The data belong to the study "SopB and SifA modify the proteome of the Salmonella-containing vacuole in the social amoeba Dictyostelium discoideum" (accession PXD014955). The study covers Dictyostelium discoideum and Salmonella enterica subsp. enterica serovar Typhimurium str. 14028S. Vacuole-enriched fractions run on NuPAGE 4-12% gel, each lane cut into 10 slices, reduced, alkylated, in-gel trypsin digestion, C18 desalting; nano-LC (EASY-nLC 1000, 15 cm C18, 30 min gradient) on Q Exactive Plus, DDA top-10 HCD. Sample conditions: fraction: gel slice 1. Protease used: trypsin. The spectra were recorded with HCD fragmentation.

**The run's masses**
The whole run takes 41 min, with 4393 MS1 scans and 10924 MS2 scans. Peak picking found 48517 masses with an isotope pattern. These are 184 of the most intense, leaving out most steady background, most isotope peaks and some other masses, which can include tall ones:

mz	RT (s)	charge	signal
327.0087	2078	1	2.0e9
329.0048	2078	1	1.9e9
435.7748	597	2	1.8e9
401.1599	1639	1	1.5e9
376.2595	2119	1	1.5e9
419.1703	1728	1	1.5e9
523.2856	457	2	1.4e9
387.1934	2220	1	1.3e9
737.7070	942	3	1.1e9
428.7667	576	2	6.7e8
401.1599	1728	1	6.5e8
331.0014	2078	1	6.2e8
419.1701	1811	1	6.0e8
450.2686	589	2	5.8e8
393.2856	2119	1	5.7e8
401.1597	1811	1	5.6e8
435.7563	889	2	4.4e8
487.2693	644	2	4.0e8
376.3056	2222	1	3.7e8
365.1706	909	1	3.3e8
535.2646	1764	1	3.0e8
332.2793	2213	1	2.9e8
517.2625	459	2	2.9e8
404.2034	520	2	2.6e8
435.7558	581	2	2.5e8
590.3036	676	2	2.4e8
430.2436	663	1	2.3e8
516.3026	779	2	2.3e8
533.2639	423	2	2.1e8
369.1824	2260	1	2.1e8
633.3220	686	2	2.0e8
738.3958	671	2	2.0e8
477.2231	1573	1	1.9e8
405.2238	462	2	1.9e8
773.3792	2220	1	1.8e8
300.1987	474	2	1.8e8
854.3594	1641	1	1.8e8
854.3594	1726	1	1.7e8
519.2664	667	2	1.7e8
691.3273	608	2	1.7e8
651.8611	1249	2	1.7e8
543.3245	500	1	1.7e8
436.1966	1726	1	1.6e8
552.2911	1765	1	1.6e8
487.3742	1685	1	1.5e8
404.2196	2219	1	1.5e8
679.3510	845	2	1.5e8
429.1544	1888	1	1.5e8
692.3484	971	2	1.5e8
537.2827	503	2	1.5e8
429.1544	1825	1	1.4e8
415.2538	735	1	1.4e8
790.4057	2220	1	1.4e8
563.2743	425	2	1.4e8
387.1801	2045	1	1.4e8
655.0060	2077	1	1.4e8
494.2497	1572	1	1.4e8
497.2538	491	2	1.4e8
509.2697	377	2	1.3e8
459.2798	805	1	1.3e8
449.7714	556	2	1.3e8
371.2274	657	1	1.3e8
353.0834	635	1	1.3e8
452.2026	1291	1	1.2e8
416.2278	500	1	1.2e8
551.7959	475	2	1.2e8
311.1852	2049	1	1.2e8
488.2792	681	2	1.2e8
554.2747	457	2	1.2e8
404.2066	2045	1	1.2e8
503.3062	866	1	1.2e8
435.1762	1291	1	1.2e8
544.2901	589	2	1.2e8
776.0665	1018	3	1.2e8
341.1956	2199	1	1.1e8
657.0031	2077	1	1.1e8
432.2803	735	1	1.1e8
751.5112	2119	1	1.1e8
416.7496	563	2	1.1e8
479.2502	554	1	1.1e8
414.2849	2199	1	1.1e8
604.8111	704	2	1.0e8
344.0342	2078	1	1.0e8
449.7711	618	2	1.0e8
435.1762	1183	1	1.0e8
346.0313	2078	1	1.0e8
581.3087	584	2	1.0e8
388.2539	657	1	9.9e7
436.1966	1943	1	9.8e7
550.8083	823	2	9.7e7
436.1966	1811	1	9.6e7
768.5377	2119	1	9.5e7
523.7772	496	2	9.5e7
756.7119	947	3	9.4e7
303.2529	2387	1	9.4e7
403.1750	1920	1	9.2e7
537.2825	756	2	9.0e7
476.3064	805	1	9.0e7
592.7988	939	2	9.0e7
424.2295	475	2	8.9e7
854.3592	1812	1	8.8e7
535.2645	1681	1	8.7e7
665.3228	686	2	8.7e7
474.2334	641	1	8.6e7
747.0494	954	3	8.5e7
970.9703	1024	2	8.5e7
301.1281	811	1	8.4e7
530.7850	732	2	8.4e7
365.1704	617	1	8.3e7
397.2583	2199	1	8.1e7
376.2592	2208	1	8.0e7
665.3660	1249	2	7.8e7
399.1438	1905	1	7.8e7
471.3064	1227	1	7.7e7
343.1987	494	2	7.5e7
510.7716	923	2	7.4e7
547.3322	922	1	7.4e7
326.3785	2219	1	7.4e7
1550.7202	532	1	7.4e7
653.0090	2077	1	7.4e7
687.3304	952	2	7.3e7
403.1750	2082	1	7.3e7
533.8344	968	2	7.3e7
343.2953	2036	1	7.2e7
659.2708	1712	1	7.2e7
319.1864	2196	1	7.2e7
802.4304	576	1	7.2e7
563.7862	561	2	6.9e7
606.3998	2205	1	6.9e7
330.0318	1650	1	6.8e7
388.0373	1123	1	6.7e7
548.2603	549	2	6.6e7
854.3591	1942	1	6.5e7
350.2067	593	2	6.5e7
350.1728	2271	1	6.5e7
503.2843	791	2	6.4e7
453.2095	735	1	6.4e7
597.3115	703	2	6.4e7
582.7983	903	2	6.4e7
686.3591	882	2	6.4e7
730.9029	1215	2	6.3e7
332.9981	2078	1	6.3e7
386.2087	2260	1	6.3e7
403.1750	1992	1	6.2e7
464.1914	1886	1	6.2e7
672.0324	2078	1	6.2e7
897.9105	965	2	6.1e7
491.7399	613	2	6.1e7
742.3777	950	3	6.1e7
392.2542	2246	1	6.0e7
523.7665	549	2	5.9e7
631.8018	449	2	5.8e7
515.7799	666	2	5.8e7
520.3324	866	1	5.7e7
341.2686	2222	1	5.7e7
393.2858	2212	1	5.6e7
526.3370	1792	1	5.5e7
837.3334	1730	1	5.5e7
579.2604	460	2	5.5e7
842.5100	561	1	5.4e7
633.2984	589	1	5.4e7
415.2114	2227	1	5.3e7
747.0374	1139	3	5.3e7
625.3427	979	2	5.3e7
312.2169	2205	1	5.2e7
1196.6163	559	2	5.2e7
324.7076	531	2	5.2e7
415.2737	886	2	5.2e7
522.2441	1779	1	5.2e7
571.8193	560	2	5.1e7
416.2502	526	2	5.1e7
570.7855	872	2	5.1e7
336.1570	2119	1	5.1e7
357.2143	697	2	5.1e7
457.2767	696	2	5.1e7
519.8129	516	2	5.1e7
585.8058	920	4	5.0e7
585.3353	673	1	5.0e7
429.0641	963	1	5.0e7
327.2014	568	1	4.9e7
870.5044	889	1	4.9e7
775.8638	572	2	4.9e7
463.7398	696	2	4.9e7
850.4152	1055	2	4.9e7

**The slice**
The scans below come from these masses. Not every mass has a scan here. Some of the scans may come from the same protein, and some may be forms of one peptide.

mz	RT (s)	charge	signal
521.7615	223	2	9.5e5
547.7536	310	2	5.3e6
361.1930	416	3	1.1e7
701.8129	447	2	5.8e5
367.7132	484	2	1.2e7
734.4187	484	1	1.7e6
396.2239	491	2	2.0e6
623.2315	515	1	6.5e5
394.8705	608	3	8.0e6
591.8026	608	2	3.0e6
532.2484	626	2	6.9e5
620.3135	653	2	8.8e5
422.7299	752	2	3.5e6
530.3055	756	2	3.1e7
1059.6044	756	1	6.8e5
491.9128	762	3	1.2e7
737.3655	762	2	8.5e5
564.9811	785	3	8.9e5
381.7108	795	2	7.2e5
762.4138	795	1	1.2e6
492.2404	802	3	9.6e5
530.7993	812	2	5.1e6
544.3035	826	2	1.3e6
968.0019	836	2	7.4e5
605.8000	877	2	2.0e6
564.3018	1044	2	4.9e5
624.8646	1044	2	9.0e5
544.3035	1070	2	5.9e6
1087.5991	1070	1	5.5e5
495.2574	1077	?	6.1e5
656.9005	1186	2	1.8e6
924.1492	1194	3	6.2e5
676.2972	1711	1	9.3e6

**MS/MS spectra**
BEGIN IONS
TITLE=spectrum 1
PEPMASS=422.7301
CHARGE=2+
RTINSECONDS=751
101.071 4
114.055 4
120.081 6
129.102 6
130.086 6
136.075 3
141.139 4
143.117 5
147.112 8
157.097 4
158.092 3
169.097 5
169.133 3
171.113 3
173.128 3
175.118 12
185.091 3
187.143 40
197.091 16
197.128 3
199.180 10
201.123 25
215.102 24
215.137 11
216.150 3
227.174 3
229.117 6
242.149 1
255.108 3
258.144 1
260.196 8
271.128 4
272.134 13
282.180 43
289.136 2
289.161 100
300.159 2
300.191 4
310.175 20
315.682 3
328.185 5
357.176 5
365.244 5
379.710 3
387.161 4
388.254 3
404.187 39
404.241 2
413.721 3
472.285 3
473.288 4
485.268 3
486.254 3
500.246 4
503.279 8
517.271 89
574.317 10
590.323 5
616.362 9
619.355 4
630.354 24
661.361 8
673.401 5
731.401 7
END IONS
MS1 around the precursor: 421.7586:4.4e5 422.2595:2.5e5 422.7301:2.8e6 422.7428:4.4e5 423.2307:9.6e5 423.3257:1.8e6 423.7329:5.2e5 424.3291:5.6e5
Interpretation: (+42.01)-ATLIDNR, probability 99%
Protein: Uricase (uox, Q54LT2)
Peak identities: 175.118 = y1, 289.161 = y2, 404.187 = y3, 517.271 = y4, 630.354 = y5, 315.682 = y5(2+), 731.401 = y6, 114.055 = b1, 215.102 = b2, 328.185 = b3, 158.092 = y1-17, 272.134 = y2-17, 387.161 = y3-17, 500.246 = y4-17, 197.091 = b2-18, 310.175 = b3-18, 300.191 = a3, 413.721 = p-18(2+), 187.143 = internal-TL-28, 197.128 = internal-TL-18, 199.180 = internal-LI-28, 201.123 = internal-ID-28, 215.137 = internal-TL, 227.174 = internal-LI, 229.117 = internal-ID

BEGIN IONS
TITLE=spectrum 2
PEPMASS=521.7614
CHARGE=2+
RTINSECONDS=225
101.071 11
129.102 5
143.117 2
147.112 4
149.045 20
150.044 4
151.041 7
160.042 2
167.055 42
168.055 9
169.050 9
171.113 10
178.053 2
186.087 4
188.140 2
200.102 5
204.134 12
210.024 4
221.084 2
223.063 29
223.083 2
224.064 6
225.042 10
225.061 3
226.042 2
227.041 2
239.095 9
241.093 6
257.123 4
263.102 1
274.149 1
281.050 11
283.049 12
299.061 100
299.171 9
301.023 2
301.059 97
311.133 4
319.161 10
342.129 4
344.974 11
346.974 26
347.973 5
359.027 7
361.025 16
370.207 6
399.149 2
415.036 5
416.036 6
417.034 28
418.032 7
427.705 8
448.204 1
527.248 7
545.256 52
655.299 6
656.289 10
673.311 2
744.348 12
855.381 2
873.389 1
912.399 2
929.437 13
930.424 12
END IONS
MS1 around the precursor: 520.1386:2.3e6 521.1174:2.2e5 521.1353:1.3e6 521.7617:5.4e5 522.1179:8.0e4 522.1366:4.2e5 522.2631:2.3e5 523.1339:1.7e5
Interpretation: IGQAQPEDGK, probability 99%
Protein: Large ribosomal subunit protein uL3 (rpl3, P34113)
Peak identities: 147.112 = y1, 204.134 = y2, 319.161 = y3, 448.204 = y4, 545.256 = y5, 673.311 = y6, 744.348 = y7, 929.437 = y9, 171.113 = b2, 299.171 = b3, 370.207 = b4, 129.102 = y1-18, 527.248 = y5-18, 655.299 = y6-18, 656.289 = y6-17, 855.381 = y8-17, 427.705 = y8-18(2+), 912.399 = y9-17, 143.117 = a2, 257.123 = internal-GQA, 342.129 = internal-PED, 399.149 = internal-PEDG, 101.071 = imm. Q

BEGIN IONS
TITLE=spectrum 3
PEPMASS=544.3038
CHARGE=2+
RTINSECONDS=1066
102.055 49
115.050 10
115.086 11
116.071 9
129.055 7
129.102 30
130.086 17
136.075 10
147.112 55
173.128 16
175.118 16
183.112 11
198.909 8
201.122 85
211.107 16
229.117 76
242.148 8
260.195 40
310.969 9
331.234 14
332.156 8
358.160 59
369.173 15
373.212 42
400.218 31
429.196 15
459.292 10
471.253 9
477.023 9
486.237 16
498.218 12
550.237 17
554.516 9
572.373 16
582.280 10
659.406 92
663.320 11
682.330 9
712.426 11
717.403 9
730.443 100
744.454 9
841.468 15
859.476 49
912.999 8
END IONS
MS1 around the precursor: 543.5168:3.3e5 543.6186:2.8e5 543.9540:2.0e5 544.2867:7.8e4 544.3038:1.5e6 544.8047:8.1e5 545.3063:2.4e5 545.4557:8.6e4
Interpretation: (+27.99)-SIEASLQAIK, probability 85%; or S(+27.99)IEASLQAIK, probability 5%
Protein: Large ribosomal subunit protein uL3 (rpl3, P34113)
Peak identities for the first candidate: 147.112 = y1, 260.195 = y2, 331.234 = y3, 459.292 = y4, 572.373 = y5, 659.406 = y6, 730.443 = y7, 229.117 = b2, 358.160 = b3, 429.196 = b4, 129.102 = y1-18, 130.086 = y1-17, 712.426 = y7-18, 841.468 = y8-18, 211.107 = b2-18, 498.218 = b5-18, 201.122 = a2, 242.148 = internal-LQ, 400.218 = internal-ASLQ, 102.055 = imm. E

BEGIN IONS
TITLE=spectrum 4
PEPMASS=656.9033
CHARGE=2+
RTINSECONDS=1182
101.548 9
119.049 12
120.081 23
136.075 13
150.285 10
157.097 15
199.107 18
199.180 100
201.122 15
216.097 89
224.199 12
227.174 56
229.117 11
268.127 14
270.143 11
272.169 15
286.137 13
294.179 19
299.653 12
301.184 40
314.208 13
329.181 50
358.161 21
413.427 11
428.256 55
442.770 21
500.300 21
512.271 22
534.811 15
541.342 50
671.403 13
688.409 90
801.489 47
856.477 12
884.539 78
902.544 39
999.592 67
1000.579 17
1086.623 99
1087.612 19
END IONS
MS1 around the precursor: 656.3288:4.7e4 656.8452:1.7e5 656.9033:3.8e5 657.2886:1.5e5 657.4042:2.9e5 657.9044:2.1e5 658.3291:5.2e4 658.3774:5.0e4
Interpretation: LLSPTLFIGVPR, probability 99%
Protein: Fatty acyl-CoA synthetase B (fcsB, Q1ZXQ4)
Peak identities: 272.169 = y2, 428.256 = y4, 541.342 = y5, 688.409 = y6, 801.489 = y7, 902.544 = y8, 999.592 = y9, 500.300 = y9(2+), 1086.623 = y10, 227.174 = b2, 314.208 = b3, 884.539 = y8-18, 442.770 = y8-18(2+), 534.811 = y10-18(2+), 199.180 = a2, 157.097 = internal-GV, 199.107 = internal-PT, 201.122 = internal-LS, 268.127 = internal-SPT-18, 286.137 = internal-SPT, 120.081 = imm. F

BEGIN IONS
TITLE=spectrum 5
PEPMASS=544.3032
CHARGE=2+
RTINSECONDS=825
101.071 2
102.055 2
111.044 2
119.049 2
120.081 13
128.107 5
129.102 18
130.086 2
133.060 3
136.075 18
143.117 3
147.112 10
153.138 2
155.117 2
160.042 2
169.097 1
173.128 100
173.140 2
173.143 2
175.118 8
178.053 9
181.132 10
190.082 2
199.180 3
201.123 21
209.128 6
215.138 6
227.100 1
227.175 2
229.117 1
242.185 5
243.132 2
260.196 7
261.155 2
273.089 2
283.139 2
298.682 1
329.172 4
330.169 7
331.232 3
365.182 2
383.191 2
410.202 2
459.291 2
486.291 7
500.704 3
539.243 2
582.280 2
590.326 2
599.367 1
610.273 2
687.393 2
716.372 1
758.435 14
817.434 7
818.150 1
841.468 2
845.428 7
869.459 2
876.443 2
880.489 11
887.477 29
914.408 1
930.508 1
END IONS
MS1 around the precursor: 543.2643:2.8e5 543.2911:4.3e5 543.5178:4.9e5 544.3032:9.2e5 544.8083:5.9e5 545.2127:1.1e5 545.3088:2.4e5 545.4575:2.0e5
The same precursor as scan 3, but 4 min earlier. A modification may sit on another residue here, which would move the fragments between the two sites. Shared peaks include scan 3's y1, y2, y3 and y4.
Interpretation: SIEAS(+27.99)LQAIK, probability 90%
Protein: Large ribosomal subunit protein uL3 (rpl3, P34113)
Peak identities: 147.112 = y1, 260.196 = y2, 331.232 = y3, 459.291 = y4, 687.393 = y6, 758.435 = y7, 887.477 = y8, 201.123 = b2, 330.169 = b3, 129.102 = y1-18, 130.086 = y1-17, 242.185 = y2-18, 869.459 = y8-18, 383.191 = b4-18, 173.128 = a2, 215.138 = internal-IE-28, 229.117 = internal-S(+27.99)L, 243.132 = internal-IE, 101.071 = imm. Q, 102.055 = imm. E

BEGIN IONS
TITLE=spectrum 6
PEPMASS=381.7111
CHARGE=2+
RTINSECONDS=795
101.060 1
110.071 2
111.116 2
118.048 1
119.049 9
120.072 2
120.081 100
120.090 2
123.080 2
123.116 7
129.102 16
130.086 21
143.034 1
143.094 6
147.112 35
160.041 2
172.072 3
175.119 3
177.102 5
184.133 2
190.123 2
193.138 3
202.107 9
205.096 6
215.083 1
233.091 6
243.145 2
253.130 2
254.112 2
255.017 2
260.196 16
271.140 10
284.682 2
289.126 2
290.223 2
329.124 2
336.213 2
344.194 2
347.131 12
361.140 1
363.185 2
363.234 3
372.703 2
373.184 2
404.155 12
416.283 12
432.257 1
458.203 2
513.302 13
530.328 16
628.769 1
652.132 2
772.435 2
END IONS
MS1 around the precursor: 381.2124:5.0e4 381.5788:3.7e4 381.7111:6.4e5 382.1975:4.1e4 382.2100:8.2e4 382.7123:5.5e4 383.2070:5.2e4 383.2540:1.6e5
Interpretation: (+27.99)-GFNGVIK, probability 85%
Protein: Large ribosomal subunit protein uL3 (rpl3, P34113)
Peak identities: 147.112 = y1, 260.196 = y2, 416.283 = y4, 530.328 = y5, 233.091 = b2, 347.131 = b3, 404.155 = b4, 129.102 = y1-18, 130.086 = y1-17, 513.302 = y5-17, 215.083 = b2-18, 329.124 = b3-18, 205.096 = a2, 372.703 = p-18(2+), 172.072 = internal-NG, 271.140 = internal-NGV, 120.081 = imm. F

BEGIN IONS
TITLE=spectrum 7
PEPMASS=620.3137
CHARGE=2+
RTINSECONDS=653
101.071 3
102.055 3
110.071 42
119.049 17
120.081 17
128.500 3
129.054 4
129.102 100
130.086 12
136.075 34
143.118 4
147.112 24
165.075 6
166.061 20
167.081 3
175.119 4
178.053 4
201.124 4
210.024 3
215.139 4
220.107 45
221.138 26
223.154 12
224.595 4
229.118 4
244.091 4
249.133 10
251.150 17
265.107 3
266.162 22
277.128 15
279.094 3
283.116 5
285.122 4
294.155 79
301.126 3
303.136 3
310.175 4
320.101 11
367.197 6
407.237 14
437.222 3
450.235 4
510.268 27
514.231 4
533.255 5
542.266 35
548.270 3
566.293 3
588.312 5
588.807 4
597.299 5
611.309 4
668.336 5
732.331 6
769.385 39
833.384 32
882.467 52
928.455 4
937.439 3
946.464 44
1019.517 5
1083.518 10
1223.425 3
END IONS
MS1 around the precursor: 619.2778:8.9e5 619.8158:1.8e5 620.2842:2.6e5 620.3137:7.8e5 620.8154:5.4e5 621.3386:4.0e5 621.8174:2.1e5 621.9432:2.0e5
Interpretation: (+57.02)-VHLTAFM(+15.99)GYK, probability 75%
Protein: Large ribosomal subunit protein uL3 (rpl3, P34113), if the peptide is right
Peak identities: 147.112 = y1, 310.175 = y2, 367.197 = y3, 514.231 = y4, 732.331 = y6, 833.384 = y7, 946.464 = y8, 1083.518 = y9, 542.266 = y9(2+), 294.155 = b2, 407.237 = b3, 130.086 = y1-17, 450.235 = y4-64, 597.299 = y5-64, 668.336 = y6-64, 769.385 = y7-64, 882.467 = y8-64, 928.455 = y8-18, 510.268 = y9-64(2+), 129.102 = a1, 266.162 = a2, 588.312 = p-64(2+), 611.309 = p-18(2+), 215.139 = internal-LT, 223.154 = internal-HL-28, 251.150 = internal-HL, 110.071 = imm. H, 120.081 = imm. F, 136.075 = imm. Y

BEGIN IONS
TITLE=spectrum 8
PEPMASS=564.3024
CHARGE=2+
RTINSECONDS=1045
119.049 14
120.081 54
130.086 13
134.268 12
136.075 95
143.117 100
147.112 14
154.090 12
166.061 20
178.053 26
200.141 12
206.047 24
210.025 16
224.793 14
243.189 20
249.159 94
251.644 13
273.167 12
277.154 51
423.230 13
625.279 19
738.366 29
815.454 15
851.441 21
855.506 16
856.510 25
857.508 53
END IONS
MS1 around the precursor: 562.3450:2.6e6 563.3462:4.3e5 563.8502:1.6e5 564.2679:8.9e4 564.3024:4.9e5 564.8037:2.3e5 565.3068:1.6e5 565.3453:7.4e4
Interpretation: LYLLSDFEK, probability 99%
Protein: Fatty acyl-CoA synthetase A (fcsA, Q55DR6)
Peak identities: 147.112 = y1, 625.279 = y5, 738.366 = y6, 851.441 = y7, 277.154 = b2, 130.086 = y1-17, 249.159 = a2, 120.081 = imm. F, 136.075 = imm. Y

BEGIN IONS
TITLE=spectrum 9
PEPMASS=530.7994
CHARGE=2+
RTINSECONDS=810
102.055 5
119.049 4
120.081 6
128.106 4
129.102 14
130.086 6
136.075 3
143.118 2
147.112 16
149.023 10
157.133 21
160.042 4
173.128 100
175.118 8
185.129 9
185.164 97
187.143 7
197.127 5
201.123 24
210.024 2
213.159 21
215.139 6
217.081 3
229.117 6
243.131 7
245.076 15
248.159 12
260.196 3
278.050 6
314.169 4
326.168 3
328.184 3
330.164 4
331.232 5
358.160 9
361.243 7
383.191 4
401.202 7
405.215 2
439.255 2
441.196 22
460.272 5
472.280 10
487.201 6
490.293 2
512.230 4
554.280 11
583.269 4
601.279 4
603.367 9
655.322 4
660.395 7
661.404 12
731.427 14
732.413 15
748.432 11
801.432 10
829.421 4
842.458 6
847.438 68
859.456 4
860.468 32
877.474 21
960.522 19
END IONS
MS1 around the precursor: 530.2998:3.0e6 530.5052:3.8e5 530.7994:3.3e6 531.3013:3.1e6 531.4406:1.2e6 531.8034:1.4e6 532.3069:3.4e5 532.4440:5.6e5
Relative to scan 5, this peptide measures about 27.01 Da lighter. Shared peaks include scan 5's b2, b3, y1, y2 and y3. Moved by the same mass: that scan's y6 to 660.395, y7 to 731.427, y8 to 860.468.
Interpretation: SIEASLQ(+0.98)AIK, probability 99%
Protein: Large ribosomal subunit protein uL3 (rpl3, P34113)
Peak identities: 147.112 = y1, 260.196 = y2, 331.232 = y3, 460.272 = y4, 660.395 = y6, 731.427 = y7, 860.468 = y8, 201.123 = b2, 330.164 = b3, 401.202 = b4, 129.102 = y1-18, 130.086 = y1-17, 842.458 = y8-18, 383.191 = b4-18, 173.128 = a2, 314.169 = internal-IEA, 102.055 = imm. E

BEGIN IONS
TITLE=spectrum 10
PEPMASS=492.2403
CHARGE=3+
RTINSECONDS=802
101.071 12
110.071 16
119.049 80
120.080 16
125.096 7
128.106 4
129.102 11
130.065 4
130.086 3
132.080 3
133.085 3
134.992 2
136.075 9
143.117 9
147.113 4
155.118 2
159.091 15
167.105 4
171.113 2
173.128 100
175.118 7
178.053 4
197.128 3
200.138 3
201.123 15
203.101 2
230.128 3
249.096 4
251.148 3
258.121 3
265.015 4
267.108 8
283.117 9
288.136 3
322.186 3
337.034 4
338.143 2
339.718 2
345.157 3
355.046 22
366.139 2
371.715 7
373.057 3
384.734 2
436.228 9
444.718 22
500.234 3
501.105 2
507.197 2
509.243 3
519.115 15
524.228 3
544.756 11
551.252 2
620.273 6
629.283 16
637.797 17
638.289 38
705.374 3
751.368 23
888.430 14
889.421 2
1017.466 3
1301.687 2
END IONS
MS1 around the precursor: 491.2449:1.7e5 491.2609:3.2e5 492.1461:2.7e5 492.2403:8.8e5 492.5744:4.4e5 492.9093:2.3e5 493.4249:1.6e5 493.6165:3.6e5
Interpretation: TVWAQ(+0.98)HLSDNFR, probability 99%
Protein: Large ribosomal subunit protein uL3 (rpl3, P34113)
Peak identities: 175.118 = y1, 322.186 = y2, 436.228 = y3, 551.252 = y4, 638.289 = y5, 751.368 = y6, 888.430 = y7, 444.718 = y7(2+), 1017.466 = y8, 509.243 = y8(2+), 544.756 = y9(2+), 637.797 = y10(2+), 201.123 = b2, 620.273 = y5-18, 500.234 = y8-18(2+), 629.283 = y10-17(2+), 173.128 = a2, 230.128 = internal-WA-28, 251.148 = internal-HL, 258.121 = internal-WA, 267.108 = internal-Q(+0.98)H, 338.143 = internal-AQ(+0.98)H, 110.071 = imm. H, 120.080 = imm. F, 159.091 = imm. W

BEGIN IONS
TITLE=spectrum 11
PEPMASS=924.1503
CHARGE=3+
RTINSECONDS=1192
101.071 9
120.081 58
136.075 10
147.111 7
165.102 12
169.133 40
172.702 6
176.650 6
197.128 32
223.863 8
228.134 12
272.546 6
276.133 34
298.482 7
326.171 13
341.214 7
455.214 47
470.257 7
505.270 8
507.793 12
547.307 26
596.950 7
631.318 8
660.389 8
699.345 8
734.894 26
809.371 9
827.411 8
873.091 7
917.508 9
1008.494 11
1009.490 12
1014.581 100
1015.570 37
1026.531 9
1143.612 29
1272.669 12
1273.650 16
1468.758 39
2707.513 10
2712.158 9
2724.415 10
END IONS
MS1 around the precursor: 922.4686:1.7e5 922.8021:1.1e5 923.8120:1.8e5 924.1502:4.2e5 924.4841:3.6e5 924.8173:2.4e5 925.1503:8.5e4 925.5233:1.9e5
Interpretation: LNIENNQTVFQPVEEPSGLIEGTIK at M+1, probability 90%
Protein: Uricase (uox, Q54LT2)
Peak identities: 147.111 = y1, 547.307 = y5, 660.389 = y6, 1014.581 = y10, 507.793 = y10(2+), 1143.612 = y11, 1272.669 = y12, 734.894 = y14(2+), 228.134 = b2, 341.214 = b3, 470.257 = b4, 1026.531 = b9, 809.371 = b7-17, 1008.494 = b9-18, 1009.490 = b9-17, 169.133 = internal-PV-28, 197.128 = internal-PV, 276.133 = internal-FQ, 326.171 = internal-PVE, 455.214 = internal-PVEE, 101.071 = imm. Q, 120.081 = imm. F

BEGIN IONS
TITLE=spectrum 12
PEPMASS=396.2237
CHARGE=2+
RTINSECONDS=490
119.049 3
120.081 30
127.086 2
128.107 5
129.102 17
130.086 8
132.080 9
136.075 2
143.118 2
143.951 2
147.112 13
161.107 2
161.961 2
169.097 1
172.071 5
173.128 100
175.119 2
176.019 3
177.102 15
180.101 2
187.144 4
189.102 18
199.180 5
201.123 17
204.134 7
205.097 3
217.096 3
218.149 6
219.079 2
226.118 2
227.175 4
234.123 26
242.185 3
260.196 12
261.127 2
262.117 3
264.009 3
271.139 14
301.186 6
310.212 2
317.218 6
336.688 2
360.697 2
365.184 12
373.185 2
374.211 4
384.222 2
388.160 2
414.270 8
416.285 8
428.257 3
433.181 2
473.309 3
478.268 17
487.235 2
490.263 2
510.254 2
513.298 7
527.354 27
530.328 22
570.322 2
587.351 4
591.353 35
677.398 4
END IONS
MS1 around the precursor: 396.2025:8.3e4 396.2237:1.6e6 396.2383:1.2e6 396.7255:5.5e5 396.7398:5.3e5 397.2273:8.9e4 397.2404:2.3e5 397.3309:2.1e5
Relative to scan 6, this peptide measures about 29.03 Da heavier. The peaks in common include that scan's y1, y2, y4 and y5. Moved by the same mass: scan 6's b2 to 262.117, b4 to 433.181.
Interpretation: (+57.02)-GFNGVIK, probability 90%
Protein: Large ribosomal subunit protein uL3 (rpl3, P34113)
Peak identities: 147.112 = y1, 260.196 = y2, 416.285 = y4, 530.328 = y5, 677.398 = y6, 262.117 = b2, 433.181 = b4, 129.102 = y1-18, 130.086 = y1-17, 242.185 = y2-18, 513.298 = y5-17, 234.123 = a2, 271.139 = internal-NGV, 384.222 = internal-NGVI, 120.081 = imm. F

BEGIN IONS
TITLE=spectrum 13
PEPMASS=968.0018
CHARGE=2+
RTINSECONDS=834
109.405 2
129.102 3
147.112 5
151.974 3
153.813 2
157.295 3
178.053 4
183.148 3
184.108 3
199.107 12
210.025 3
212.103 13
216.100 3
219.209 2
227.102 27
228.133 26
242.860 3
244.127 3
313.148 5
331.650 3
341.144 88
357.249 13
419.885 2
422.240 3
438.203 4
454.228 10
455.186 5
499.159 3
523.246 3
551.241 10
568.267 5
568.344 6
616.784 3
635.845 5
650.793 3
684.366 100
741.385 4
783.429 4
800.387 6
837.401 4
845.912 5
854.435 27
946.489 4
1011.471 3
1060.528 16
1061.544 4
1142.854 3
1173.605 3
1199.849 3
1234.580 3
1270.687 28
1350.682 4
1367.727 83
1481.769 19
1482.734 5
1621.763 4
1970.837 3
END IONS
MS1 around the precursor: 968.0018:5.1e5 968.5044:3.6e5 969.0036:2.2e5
Interpretation: INPENPPINYTNPNPIK, probability 99%
Protein: Uncharacterized protein (DDB_G0276259, Q551X7)
Peak identities: 147.112 = y1, 357.249 = y3, 568.344 = y5, 783.429 = y7, 946.489 = y8, 1060.528 = y9, 1173.605 = y10, 1270.687 = y11, 635.845 = y11(2+), 1367.727 = y12, 684.366 = y12(2+), 1481.769 = y13, 741.385 = y13(2+), 854.435 = y15(2+), 228.133 = b2, 454.228 = b4, 568.267 = b5, 129.102 = y1-18, 1350.682 = y12-17, 845.912 = y15-17(2+), 551.241 = b5-17, 184.108 = internal-NP-28, 199.107 = internal-PE-28, 212.103 = internal-NP, 227.102 = internal-PE, 313.148 = internal-TNP, 341.144 = internal-NPE, 422.240 = internal-NPPI, 455.186 = internal-NPEN

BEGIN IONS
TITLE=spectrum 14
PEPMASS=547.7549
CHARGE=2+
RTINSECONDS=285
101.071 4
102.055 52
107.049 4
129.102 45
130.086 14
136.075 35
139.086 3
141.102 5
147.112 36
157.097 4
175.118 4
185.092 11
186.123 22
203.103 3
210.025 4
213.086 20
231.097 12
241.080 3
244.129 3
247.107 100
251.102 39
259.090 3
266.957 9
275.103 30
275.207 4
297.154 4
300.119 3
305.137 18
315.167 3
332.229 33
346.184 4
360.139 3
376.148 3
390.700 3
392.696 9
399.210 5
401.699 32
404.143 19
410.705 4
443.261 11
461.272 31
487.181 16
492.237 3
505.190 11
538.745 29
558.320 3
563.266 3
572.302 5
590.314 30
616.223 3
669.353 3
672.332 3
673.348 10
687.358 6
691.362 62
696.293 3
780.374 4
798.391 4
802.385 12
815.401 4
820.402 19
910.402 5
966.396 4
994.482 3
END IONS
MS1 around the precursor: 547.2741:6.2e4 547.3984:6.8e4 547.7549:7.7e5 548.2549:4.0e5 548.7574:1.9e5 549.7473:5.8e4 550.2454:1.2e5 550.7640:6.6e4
Interpretation: (-17.03)-QYETEEGKK, probability 99%
Protein: Large ribosomal subunit protein uL3 (rpl3, P34113)
Peak identities: 147.112 = y1, 275.207 = y2, 332.229 = y3, 461.272 = y4, 590.314 = y5, 691.362 = y6, 346.184 = y6(2+), 820.402 = y7, 410.705 = y7(2+), 492.237 = y8(2+), 275.103 = b2, 404.143 = b3, 505.190 = b4, 129.102 = y1-18, 130.086 = y1-17, 443.261 = y4-18, 572.302 = y5-18, 673.348 = y6-18, 802.385 = y7-18, 401.699 = y7-18(2+), 487.181 = b4-18, 616.223 = b5-18, 247.107 = a2, 376.148 = a3, 538.745 = p-18(2+), 186.123 = internal-GK, 203.103 = internal-ET-28, 213.086 = internal-ET-18, 231.097 = internal-ET, 241.080 = internal-EE-18, 259.090 = internal-EE, 297.154 = internal-EGK-18, 315.167 = internal-EGK, 360.139 = internal-ETE, 101.071 = imm. Q, 102.055 = imm. E, 136.075 = imm. Y

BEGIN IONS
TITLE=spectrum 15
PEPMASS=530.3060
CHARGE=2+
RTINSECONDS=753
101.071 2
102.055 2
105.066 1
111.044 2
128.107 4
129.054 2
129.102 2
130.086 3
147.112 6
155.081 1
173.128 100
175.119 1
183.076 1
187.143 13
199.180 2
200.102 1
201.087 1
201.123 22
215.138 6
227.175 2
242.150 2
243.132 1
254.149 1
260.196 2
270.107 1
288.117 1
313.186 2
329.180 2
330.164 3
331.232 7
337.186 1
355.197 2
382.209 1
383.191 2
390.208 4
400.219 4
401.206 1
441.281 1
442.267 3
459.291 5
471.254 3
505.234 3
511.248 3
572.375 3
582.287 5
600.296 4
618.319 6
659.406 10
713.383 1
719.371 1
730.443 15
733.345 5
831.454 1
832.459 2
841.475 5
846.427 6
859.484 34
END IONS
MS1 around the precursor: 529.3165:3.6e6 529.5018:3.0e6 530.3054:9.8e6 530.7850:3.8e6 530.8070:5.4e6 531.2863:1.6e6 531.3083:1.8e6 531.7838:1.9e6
Against scan 9, this peptide measures about 0.99 Da lighter. Shared peaks include that scan's b2, b3, b4, y1, y2 and y3. Moved by the same mass: scan 9's y4 to 459.291, y6 to 659.406, y7 to 730.443, y8 to 859.484.
Interpretation: SIEASLQAIK, probability 99%
Protein: Large ribosomal subunit protein uL3 (rpl3, P34113)
Peak identities: 147.112 = y1, 260.196 = y2, 331.232 = y3, 459.291 = y4, 572.375 = y5, 659.406 = y6, 730.443 = y7, 859.484 = y8, 201.123 = b2, 330.164 = b3, 401.206 = b4, 129.102 = y1-18, 130.086 = y1-17, 441.281 = y4-18, 442.267 = y4-17, 841.475 = y8-18, 383.191 = b4-18, 173.128 = a2, 183.076 = internal-EA-18, 200.102 = internal-QA, 201.087 = internal-EA, 242.150 = internal-LQ, 243.132 = internal-IE, 270.107 = internal-EAS-18, 288.117 = internal-EAS, 313.186 = internal-LQA, 329.180 = internal-SLQ, 400.219 = internal-ASLQ, 101.071 = imm. Q, 102.055 = imm. E
Apparently also in the isolation window: TLLDIDNTR/2 at m/z 530.78, with 175.119 = y1, 215.138 = b2, 390.208 = y3, 505.234 = y4, 618.319 = y5, 733.345 = y6, 846.427 = y7

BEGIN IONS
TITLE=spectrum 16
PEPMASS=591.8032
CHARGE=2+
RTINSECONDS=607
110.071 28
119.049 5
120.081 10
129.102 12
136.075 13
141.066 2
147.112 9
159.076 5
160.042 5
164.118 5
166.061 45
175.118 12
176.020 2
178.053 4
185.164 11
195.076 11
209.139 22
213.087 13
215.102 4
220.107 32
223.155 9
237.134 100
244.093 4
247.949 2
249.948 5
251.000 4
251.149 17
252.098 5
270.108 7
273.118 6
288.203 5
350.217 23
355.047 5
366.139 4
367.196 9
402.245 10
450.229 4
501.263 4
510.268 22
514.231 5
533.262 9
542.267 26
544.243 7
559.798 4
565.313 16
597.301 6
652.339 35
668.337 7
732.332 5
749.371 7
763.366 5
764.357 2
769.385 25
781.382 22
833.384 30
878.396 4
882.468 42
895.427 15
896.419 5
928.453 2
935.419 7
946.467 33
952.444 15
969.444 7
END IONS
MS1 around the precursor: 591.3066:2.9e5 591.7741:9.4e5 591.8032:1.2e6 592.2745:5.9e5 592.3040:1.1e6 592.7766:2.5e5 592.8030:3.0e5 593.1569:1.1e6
Interpretation: VHLTAFM(+15.99)GYK, probability 99%
Protein: Large ribosomal subunit protein uL3 (rpl3, P34113)
Peak identities: 147.112 = y1, 367.196 = y3, 514.231 = y4, 732.332 = y6, 833.384 = y7, 946.467 = y8, 542.267 = y9(2+), 237.134 = b2, 350.217 = b3, 129.102 = y1-18, 597.301 = y5-64, 668.337 = y6-64, 769.385 = y7-64, 882.468 = y8-64, 928.453 = y8-18, 510.268 = y9-64(2+), 533.262 = y9-18(2+), 209.139 = a2, 559.798 = p-64(2+), 110.071 = imm. H, 120.081 = imm. F, 136.075 = imm. Y

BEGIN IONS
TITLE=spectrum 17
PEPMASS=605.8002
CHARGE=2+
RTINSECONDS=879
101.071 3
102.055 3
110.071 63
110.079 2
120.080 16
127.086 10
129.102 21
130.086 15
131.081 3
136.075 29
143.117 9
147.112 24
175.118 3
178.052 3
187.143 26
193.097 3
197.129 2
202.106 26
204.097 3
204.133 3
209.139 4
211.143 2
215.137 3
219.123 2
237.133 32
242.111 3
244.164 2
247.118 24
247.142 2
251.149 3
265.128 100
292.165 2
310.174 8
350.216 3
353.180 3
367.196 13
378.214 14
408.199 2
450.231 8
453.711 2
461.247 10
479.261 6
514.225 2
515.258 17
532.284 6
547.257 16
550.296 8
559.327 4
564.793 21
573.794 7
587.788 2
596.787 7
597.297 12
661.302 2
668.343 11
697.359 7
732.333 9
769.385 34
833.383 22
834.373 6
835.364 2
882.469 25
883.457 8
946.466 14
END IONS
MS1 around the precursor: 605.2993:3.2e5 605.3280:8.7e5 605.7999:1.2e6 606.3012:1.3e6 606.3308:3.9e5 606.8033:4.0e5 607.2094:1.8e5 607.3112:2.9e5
Against scan 16, this peptide measures about 27.99 Da heavier. Recurring here: scan 16's y1, y3, y4, y6, y7 and y8. Shifted by that mass: scan 16's b2 to 265.128, b3 to 378.214.
Interpretation: (+27.99)-VHLTAFM(+15.99)GYK, probability 90%
Protein: Large ribosomal subunit protein uL3 (rpl3, P34113)
Peak identities: 147.112 = y1, 310.174 = y2, 367.196 = y3, 514.225 = y4, 661.302 = y5, 732.333 = y6, 833.383 = y7, 946.466 = y8, 265.128 = b2, 378.214 = b3, 479.261 = b4, 550.296 = b5, 697.359 = b6, 129.102 = y1-18, 130.086 = y1-17, 292.165 = y2-18, 450.231 = y4-64, 597.297 = y5-64, 769.385 = y7-64, 882.469 = y8-64, 247.118 = b2-18, 461.247 = b4-18, 532.284 = b5-18, 237.133 = a2, 350.216 = a3, 596.787 = p-18(2+), 187.143 = internal-LT-28, 197.129 = internal-LT-18, 215.137 = internal-LT, 251.149 = internal-HL, 110.071 = imm. H, 120.080 = imm. F, 136.075 = imm. Y

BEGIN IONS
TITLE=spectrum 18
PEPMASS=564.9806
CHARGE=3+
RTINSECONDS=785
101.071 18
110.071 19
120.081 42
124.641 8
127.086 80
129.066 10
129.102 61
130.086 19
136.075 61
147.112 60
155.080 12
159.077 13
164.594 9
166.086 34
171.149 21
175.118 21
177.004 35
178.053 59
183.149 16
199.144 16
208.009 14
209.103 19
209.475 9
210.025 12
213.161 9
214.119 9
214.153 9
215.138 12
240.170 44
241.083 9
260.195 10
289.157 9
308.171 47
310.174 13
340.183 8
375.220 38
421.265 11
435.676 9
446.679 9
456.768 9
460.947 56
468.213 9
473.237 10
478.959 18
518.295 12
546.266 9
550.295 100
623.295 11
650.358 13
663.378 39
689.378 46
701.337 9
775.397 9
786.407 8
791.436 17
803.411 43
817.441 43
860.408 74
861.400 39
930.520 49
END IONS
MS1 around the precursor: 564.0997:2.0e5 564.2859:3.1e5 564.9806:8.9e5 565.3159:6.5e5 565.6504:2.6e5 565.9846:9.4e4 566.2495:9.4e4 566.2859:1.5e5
Interpretation: AHVLEIQVNGGSIVEK, probability 99%
Protein: Large ribosomal subunit protein uL3 (rpl3, P34113)
Peak identities: 147.112 = y1, 375.220 = y3, 689.378 = y7, 803.411 = y8, 209.103 = b2, 308.171 = b3, 550.295 = b5, 663.378 = b6, 791.436 = b7, 129.102 = y1-18, 130.086 = y1-17, 101.071 = imm. Q, 110.071 = imm. H

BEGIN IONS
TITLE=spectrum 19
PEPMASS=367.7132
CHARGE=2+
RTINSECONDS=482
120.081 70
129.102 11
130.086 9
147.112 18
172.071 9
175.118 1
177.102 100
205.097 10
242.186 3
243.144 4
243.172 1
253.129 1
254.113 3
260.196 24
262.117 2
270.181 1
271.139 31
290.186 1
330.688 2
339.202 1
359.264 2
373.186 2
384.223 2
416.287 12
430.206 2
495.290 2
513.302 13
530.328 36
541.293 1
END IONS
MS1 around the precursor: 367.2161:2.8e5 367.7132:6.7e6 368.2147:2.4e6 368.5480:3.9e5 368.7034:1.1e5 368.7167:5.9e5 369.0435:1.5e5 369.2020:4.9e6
Against scan 12, the neutral mass is about 57.02 Da lighter. Recurring here: scan 12's y1, y2, y4 and y5. Moved by the same mass: scan 12's b2 to 205.097.
Interpretation: GFNGVIK, probability 99%
Protein: Large ribosomal subunit protein uL3 (rpl3, P34113)
Peak identities: 147.112 = y1, 260.196 = y2, 359.264 = y3, 416.287 = y4, 530.328 = y5, 339.202 = y6(2+), 205.097 = b2, 129.102 = y1-18, 130.086 = y1-17, 242.186 = y2-18, 243.172 = y2-17, 513.302 = y5-17, 330.688 = y6-17(2+), 177.102 = a2, 172.071 = internal-NG, 262.117 = internal-FN, 270.181 = internal-GVI, 271.139 = internal-NGV, 384.223 = internal-NGVI, 120.081 = imm. F

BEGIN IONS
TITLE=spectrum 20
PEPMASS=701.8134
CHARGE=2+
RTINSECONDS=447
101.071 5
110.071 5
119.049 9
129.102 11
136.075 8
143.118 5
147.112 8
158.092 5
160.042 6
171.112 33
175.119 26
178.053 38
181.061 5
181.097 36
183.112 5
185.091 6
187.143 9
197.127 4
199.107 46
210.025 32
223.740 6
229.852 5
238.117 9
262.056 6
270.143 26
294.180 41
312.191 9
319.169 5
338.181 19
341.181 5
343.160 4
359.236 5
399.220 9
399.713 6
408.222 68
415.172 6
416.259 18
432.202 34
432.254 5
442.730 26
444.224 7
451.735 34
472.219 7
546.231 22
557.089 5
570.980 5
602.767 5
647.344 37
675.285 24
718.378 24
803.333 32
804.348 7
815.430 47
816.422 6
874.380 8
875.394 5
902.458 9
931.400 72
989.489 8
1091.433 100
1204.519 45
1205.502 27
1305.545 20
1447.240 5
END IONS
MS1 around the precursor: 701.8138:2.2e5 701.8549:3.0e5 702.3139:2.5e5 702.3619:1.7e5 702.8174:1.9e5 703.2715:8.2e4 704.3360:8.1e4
Interpretation: PTLC(+57.02)GAQENPC(+57.02)R, probability 99%
Protein: Uncharacterized protein (sfbA, Q869Q6)
Peak identities: 175.119 = y1, 432.202 = y3, 675.285 = y5, 803.333 = y6, 874.380 = y7, 931.400 = y8, 1091.433 = y9, 1204.519 = y10, 602.767 = y10(2+), 1305.545 = y11, 199.107 = b2, 312.191 = b3, 472.219 = b4, 158.092 = y1-17, 415.172 = y3-17, 181.097 = b2-18, 294.180 = b3-18, 171.112 = a2, 444.224 = a4, 101.071 = imm. Q

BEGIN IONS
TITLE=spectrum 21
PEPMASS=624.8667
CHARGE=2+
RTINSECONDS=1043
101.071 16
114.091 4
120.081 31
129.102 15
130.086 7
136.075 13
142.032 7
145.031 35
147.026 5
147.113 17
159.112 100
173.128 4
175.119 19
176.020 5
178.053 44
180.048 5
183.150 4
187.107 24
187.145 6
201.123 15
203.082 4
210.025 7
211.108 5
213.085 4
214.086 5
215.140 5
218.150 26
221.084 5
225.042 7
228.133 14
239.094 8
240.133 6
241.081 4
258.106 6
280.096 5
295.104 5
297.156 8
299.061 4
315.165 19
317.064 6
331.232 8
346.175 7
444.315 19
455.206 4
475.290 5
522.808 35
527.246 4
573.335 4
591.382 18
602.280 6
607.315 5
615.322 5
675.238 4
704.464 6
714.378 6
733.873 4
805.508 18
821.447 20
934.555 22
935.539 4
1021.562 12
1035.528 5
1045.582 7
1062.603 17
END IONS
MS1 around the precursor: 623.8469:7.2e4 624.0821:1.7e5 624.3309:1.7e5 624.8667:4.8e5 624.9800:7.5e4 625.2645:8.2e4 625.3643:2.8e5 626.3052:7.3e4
Interpretation: SVQETLFLIAK, probability 90%
Protein: Uricase (uox, Q54LT2)
Peak identities: 147.113 = y1, 218.150 = y2, 331.232 = y3, 444.315 = y4, 591.382 = y5, 704.464 = y6, 805.508 = y7, 934.555 = y8, 1062.603 = y9, 187.107 = b2, 315.165 = b3, 129.102 = y1-18, 130.086 = y1-17, 201.123 = y2-17, 1045.582 = y9-17, 522.808 = y9-18(2+), 297.156 = b3-18, 527.246 = b5-18, 159.112 = a2, 228.133 = internal-VQ, 258.106 = internal-QE, 475.290 = internal-TLFL, 101.071 = imm. Q, 120.081 = imm. F

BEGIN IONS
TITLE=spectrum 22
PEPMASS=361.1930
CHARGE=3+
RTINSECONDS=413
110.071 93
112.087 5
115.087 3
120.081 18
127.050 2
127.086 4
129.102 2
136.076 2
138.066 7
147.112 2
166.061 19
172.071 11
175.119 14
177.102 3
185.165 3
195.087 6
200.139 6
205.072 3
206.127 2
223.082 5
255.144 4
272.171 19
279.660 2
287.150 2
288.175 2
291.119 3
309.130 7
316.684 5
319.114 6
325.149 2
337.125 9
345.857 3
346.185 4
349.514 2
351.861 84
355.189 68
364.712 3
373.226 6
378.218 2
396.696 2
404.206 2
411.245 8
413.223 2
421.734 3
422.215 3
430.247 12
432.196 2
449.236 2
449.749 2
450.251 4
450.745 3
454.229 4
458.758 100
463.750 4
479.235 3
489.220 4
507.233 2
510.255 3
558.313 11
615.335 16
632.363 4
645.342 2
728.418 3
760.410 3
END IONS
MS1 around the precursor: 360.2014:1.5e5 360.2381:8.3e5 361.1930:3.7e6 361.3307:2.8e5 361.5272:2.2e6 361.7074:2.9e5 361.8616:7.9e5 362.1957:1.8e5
Interpretation: (+27.99)-HGNLGFRPR, probability 90%
Protein: Large ribosomal subunit protein uL3 (rpl3, P34113)
Peak identities: 175.119 = y1, 272.171 = y2, 288.175 = y4(2+), 632.363 = y5, 316.684 = y5(2+), 373.226 = y6(2+), 430.247 = y7(2+), 458.758 = y8(2+), 166.061 = b1, 223.082 = b2, 337.125 = b3, 507.233 = b5, 454.229 = b8(2+), 255.144 = y2-17, 411.245 = y3-17, 206.127 = y3-17(2+), 558.313 = y4-17, 279.660 = y4-17(2+), 615.335 = y5-17, 728.418 = y6-17, 364.712 = y6-17(2+), 421.734 = y7-17(2+), 205.072 = b2-18, 319.114 = b3-18, 432.196 = b4-18, 489.220 = b5-18, 396.696 = b7-18(2+), 138.066 = a1, 195.087 = a2, 309.130 = a3, 479.235 = a5, 355.189 = p-18(3+), 172.071 = internal-GN, 110.071 = imm. H, 112.087 = imm. R-17, 120.081 = imm. F

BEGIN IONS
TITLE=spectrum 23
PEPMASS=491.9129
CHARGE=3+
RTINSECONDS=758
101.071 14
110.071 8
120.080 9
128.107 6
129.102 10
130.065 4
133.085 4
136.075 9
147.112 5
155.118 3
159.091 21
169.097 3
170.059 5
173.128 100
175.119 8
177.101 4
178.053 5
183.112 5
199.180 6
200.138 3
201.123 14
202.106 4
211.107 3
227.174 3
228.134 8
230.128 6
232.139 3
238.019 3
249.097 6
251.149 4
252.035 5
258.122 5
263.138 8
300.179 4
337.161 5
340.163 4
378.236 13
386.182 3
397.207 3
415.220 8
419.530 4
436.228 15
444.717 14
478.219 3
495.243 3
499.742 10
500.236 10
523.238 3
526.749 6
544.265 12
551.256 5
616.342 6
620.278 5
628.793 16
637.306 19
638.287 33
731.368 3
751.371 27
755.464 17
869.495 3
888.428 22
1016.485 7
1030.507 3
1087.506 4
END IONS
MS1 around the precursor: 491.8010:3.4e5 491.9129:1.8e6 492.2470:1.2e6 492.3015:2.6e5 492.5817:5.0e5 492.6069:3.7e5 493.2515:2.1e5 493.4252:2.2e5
Relative to scan 10, this peptide measures about 0.98 Da lighter. The peaks in common include that scan's b2, y1, y3, y4, y5, y6, y7 and y7(2+). Moved by the same mass, divided by the ion's charge: scan 10's y8 to 1016.485, y9(2+) to 544.265, y10(2+) to 637.306.
Interpretation: TVWAQHLSDNFR, probability 99%
Protein: Large ribosomal subunit protein uL3 (rpl3, P34113)
Peak identities: 175.119 = y1, 436.228 = y3, 551.256 = y4, 638.287 = y5, 751.371 = y6, 888.428 = y7, 444.717 = y7(2+), 1016.485 = y8, 544.265 = y9(2+), 637.306 = y10(2+), 201.123 = b2, 620.278 = y5-18, 499.742 = y8-18(2+), 500.236 = y8-17(2+), 628.793 = y10-17(2+), 183.112 = b2-18, 173.128 = a2, 230.128 = internal-WA-28, 251.149 = internal-HL, 258.122 = internal-WA, 337.161 = internal-AQH, 386.182 = internal-WAQ, 523.238 = internal-WAQH, 101.071 = imm. Q, 110.071 = imm. H, 120.080 = imm. F, 159.091 = imm. W

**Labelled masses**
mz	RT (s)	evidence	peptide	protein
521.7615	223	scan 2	IGQAQPEDGK	rpl3
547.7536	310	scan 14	(-17.03)-QYETEEGKK	rpl3
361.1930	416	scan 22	(+27.99)-HGNLGFRPR	rpl3
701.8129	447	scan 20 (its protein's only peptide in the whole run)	PTLC(+57.02)GAQENPC(+57.02)R	sfbA (rests on one peptide)
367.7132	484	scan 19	GFNGVIK	rpl3
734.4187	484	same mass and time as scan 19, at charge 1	GFNGVIK	rpl3
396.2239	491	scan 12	(+57.02)-GFNGVIK	rpl3
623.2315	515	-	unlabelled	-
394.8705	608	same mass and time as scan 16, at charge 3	VHLTAFM(+15.99)GYK	rpl3
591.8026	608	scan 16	VHLTAFM(+15.99)GYK	rpl3
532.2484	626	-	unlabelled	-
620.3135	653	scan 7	(+57.02)-VHLTAFM(+15.99)GYK (uncertain)	rpl3, if the peptide is right
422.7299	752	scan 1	(+42.01)-ATLIDNR	uox
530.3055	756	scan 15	SIEASLQAIK	rpl3
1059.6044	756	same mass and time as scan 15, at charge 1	SIEASLQAIK	rpl3
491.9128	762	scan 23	TVWAQHLSDNFR	rpl3
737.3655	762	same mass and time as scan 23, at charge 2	TVWAQHLSDNFR	rpl3
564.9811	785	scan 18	AHVLEIQVNGGSIVEK	rpl3
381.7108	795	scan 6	(+27.99)-GFNGVIK	rpl3
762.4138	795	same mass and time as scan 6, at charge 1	(+27.99)-GFNGVIK	rpl3
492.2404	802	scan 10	TVWAQ(+0.98)HLSDNFR	rpl3
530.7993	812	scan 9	SIEASLQ(+0.98)AIK	rpl3
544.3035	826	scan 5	SIEAS(+27.99)LQAIK	rpl3
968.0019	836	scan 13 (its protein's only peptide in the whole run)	INPENPPINYTNPNPIK	Uncharacterized protein (Q551X7) (rests on one peptide)
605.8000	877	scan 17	(+27.99)-VHLTAFM(+15.99)GYK	rpl3
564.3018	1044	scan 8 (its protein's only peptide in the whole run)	LYLLSDFEK	fcsA (rests on one peptide)
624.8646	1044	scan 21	SVQETLFLIAK	uox
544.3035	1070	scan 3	(+27.99)-SIEASLQAIK (site uncertain)	rpl3
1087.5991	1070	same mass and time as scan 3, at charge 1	(+27.99)-SIEASLQAIK (site uncertain)	rpl3
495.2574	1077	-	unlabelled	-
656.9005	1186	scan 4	LLSPTLFIGVPR	fcsB
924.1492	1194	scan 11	LNIENNQTVFQPVEEPSGLIEGTIK at M+1	uox
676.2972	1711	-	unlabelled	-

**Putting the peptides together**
- Scans 1, 11 and 21: 3 peptides of Uricase (uox, Q54LT2). These scans cover residues 2-8, 218-228 and 257-281 of its 287 residues.
- Scans 2, 3, 5, 6, 9, 10, 12, 14, 15, 16, 17, 18, 19, 22 and 23: 8 peptides of Large ribosomal subunit protein uL3 (rpl3, P34113). These scans cover residues 11-19, 41-50, 104-115, 137-155, 179-194, 228-234 and 288-297 of its 398 residues. Scan 7 may belong here too.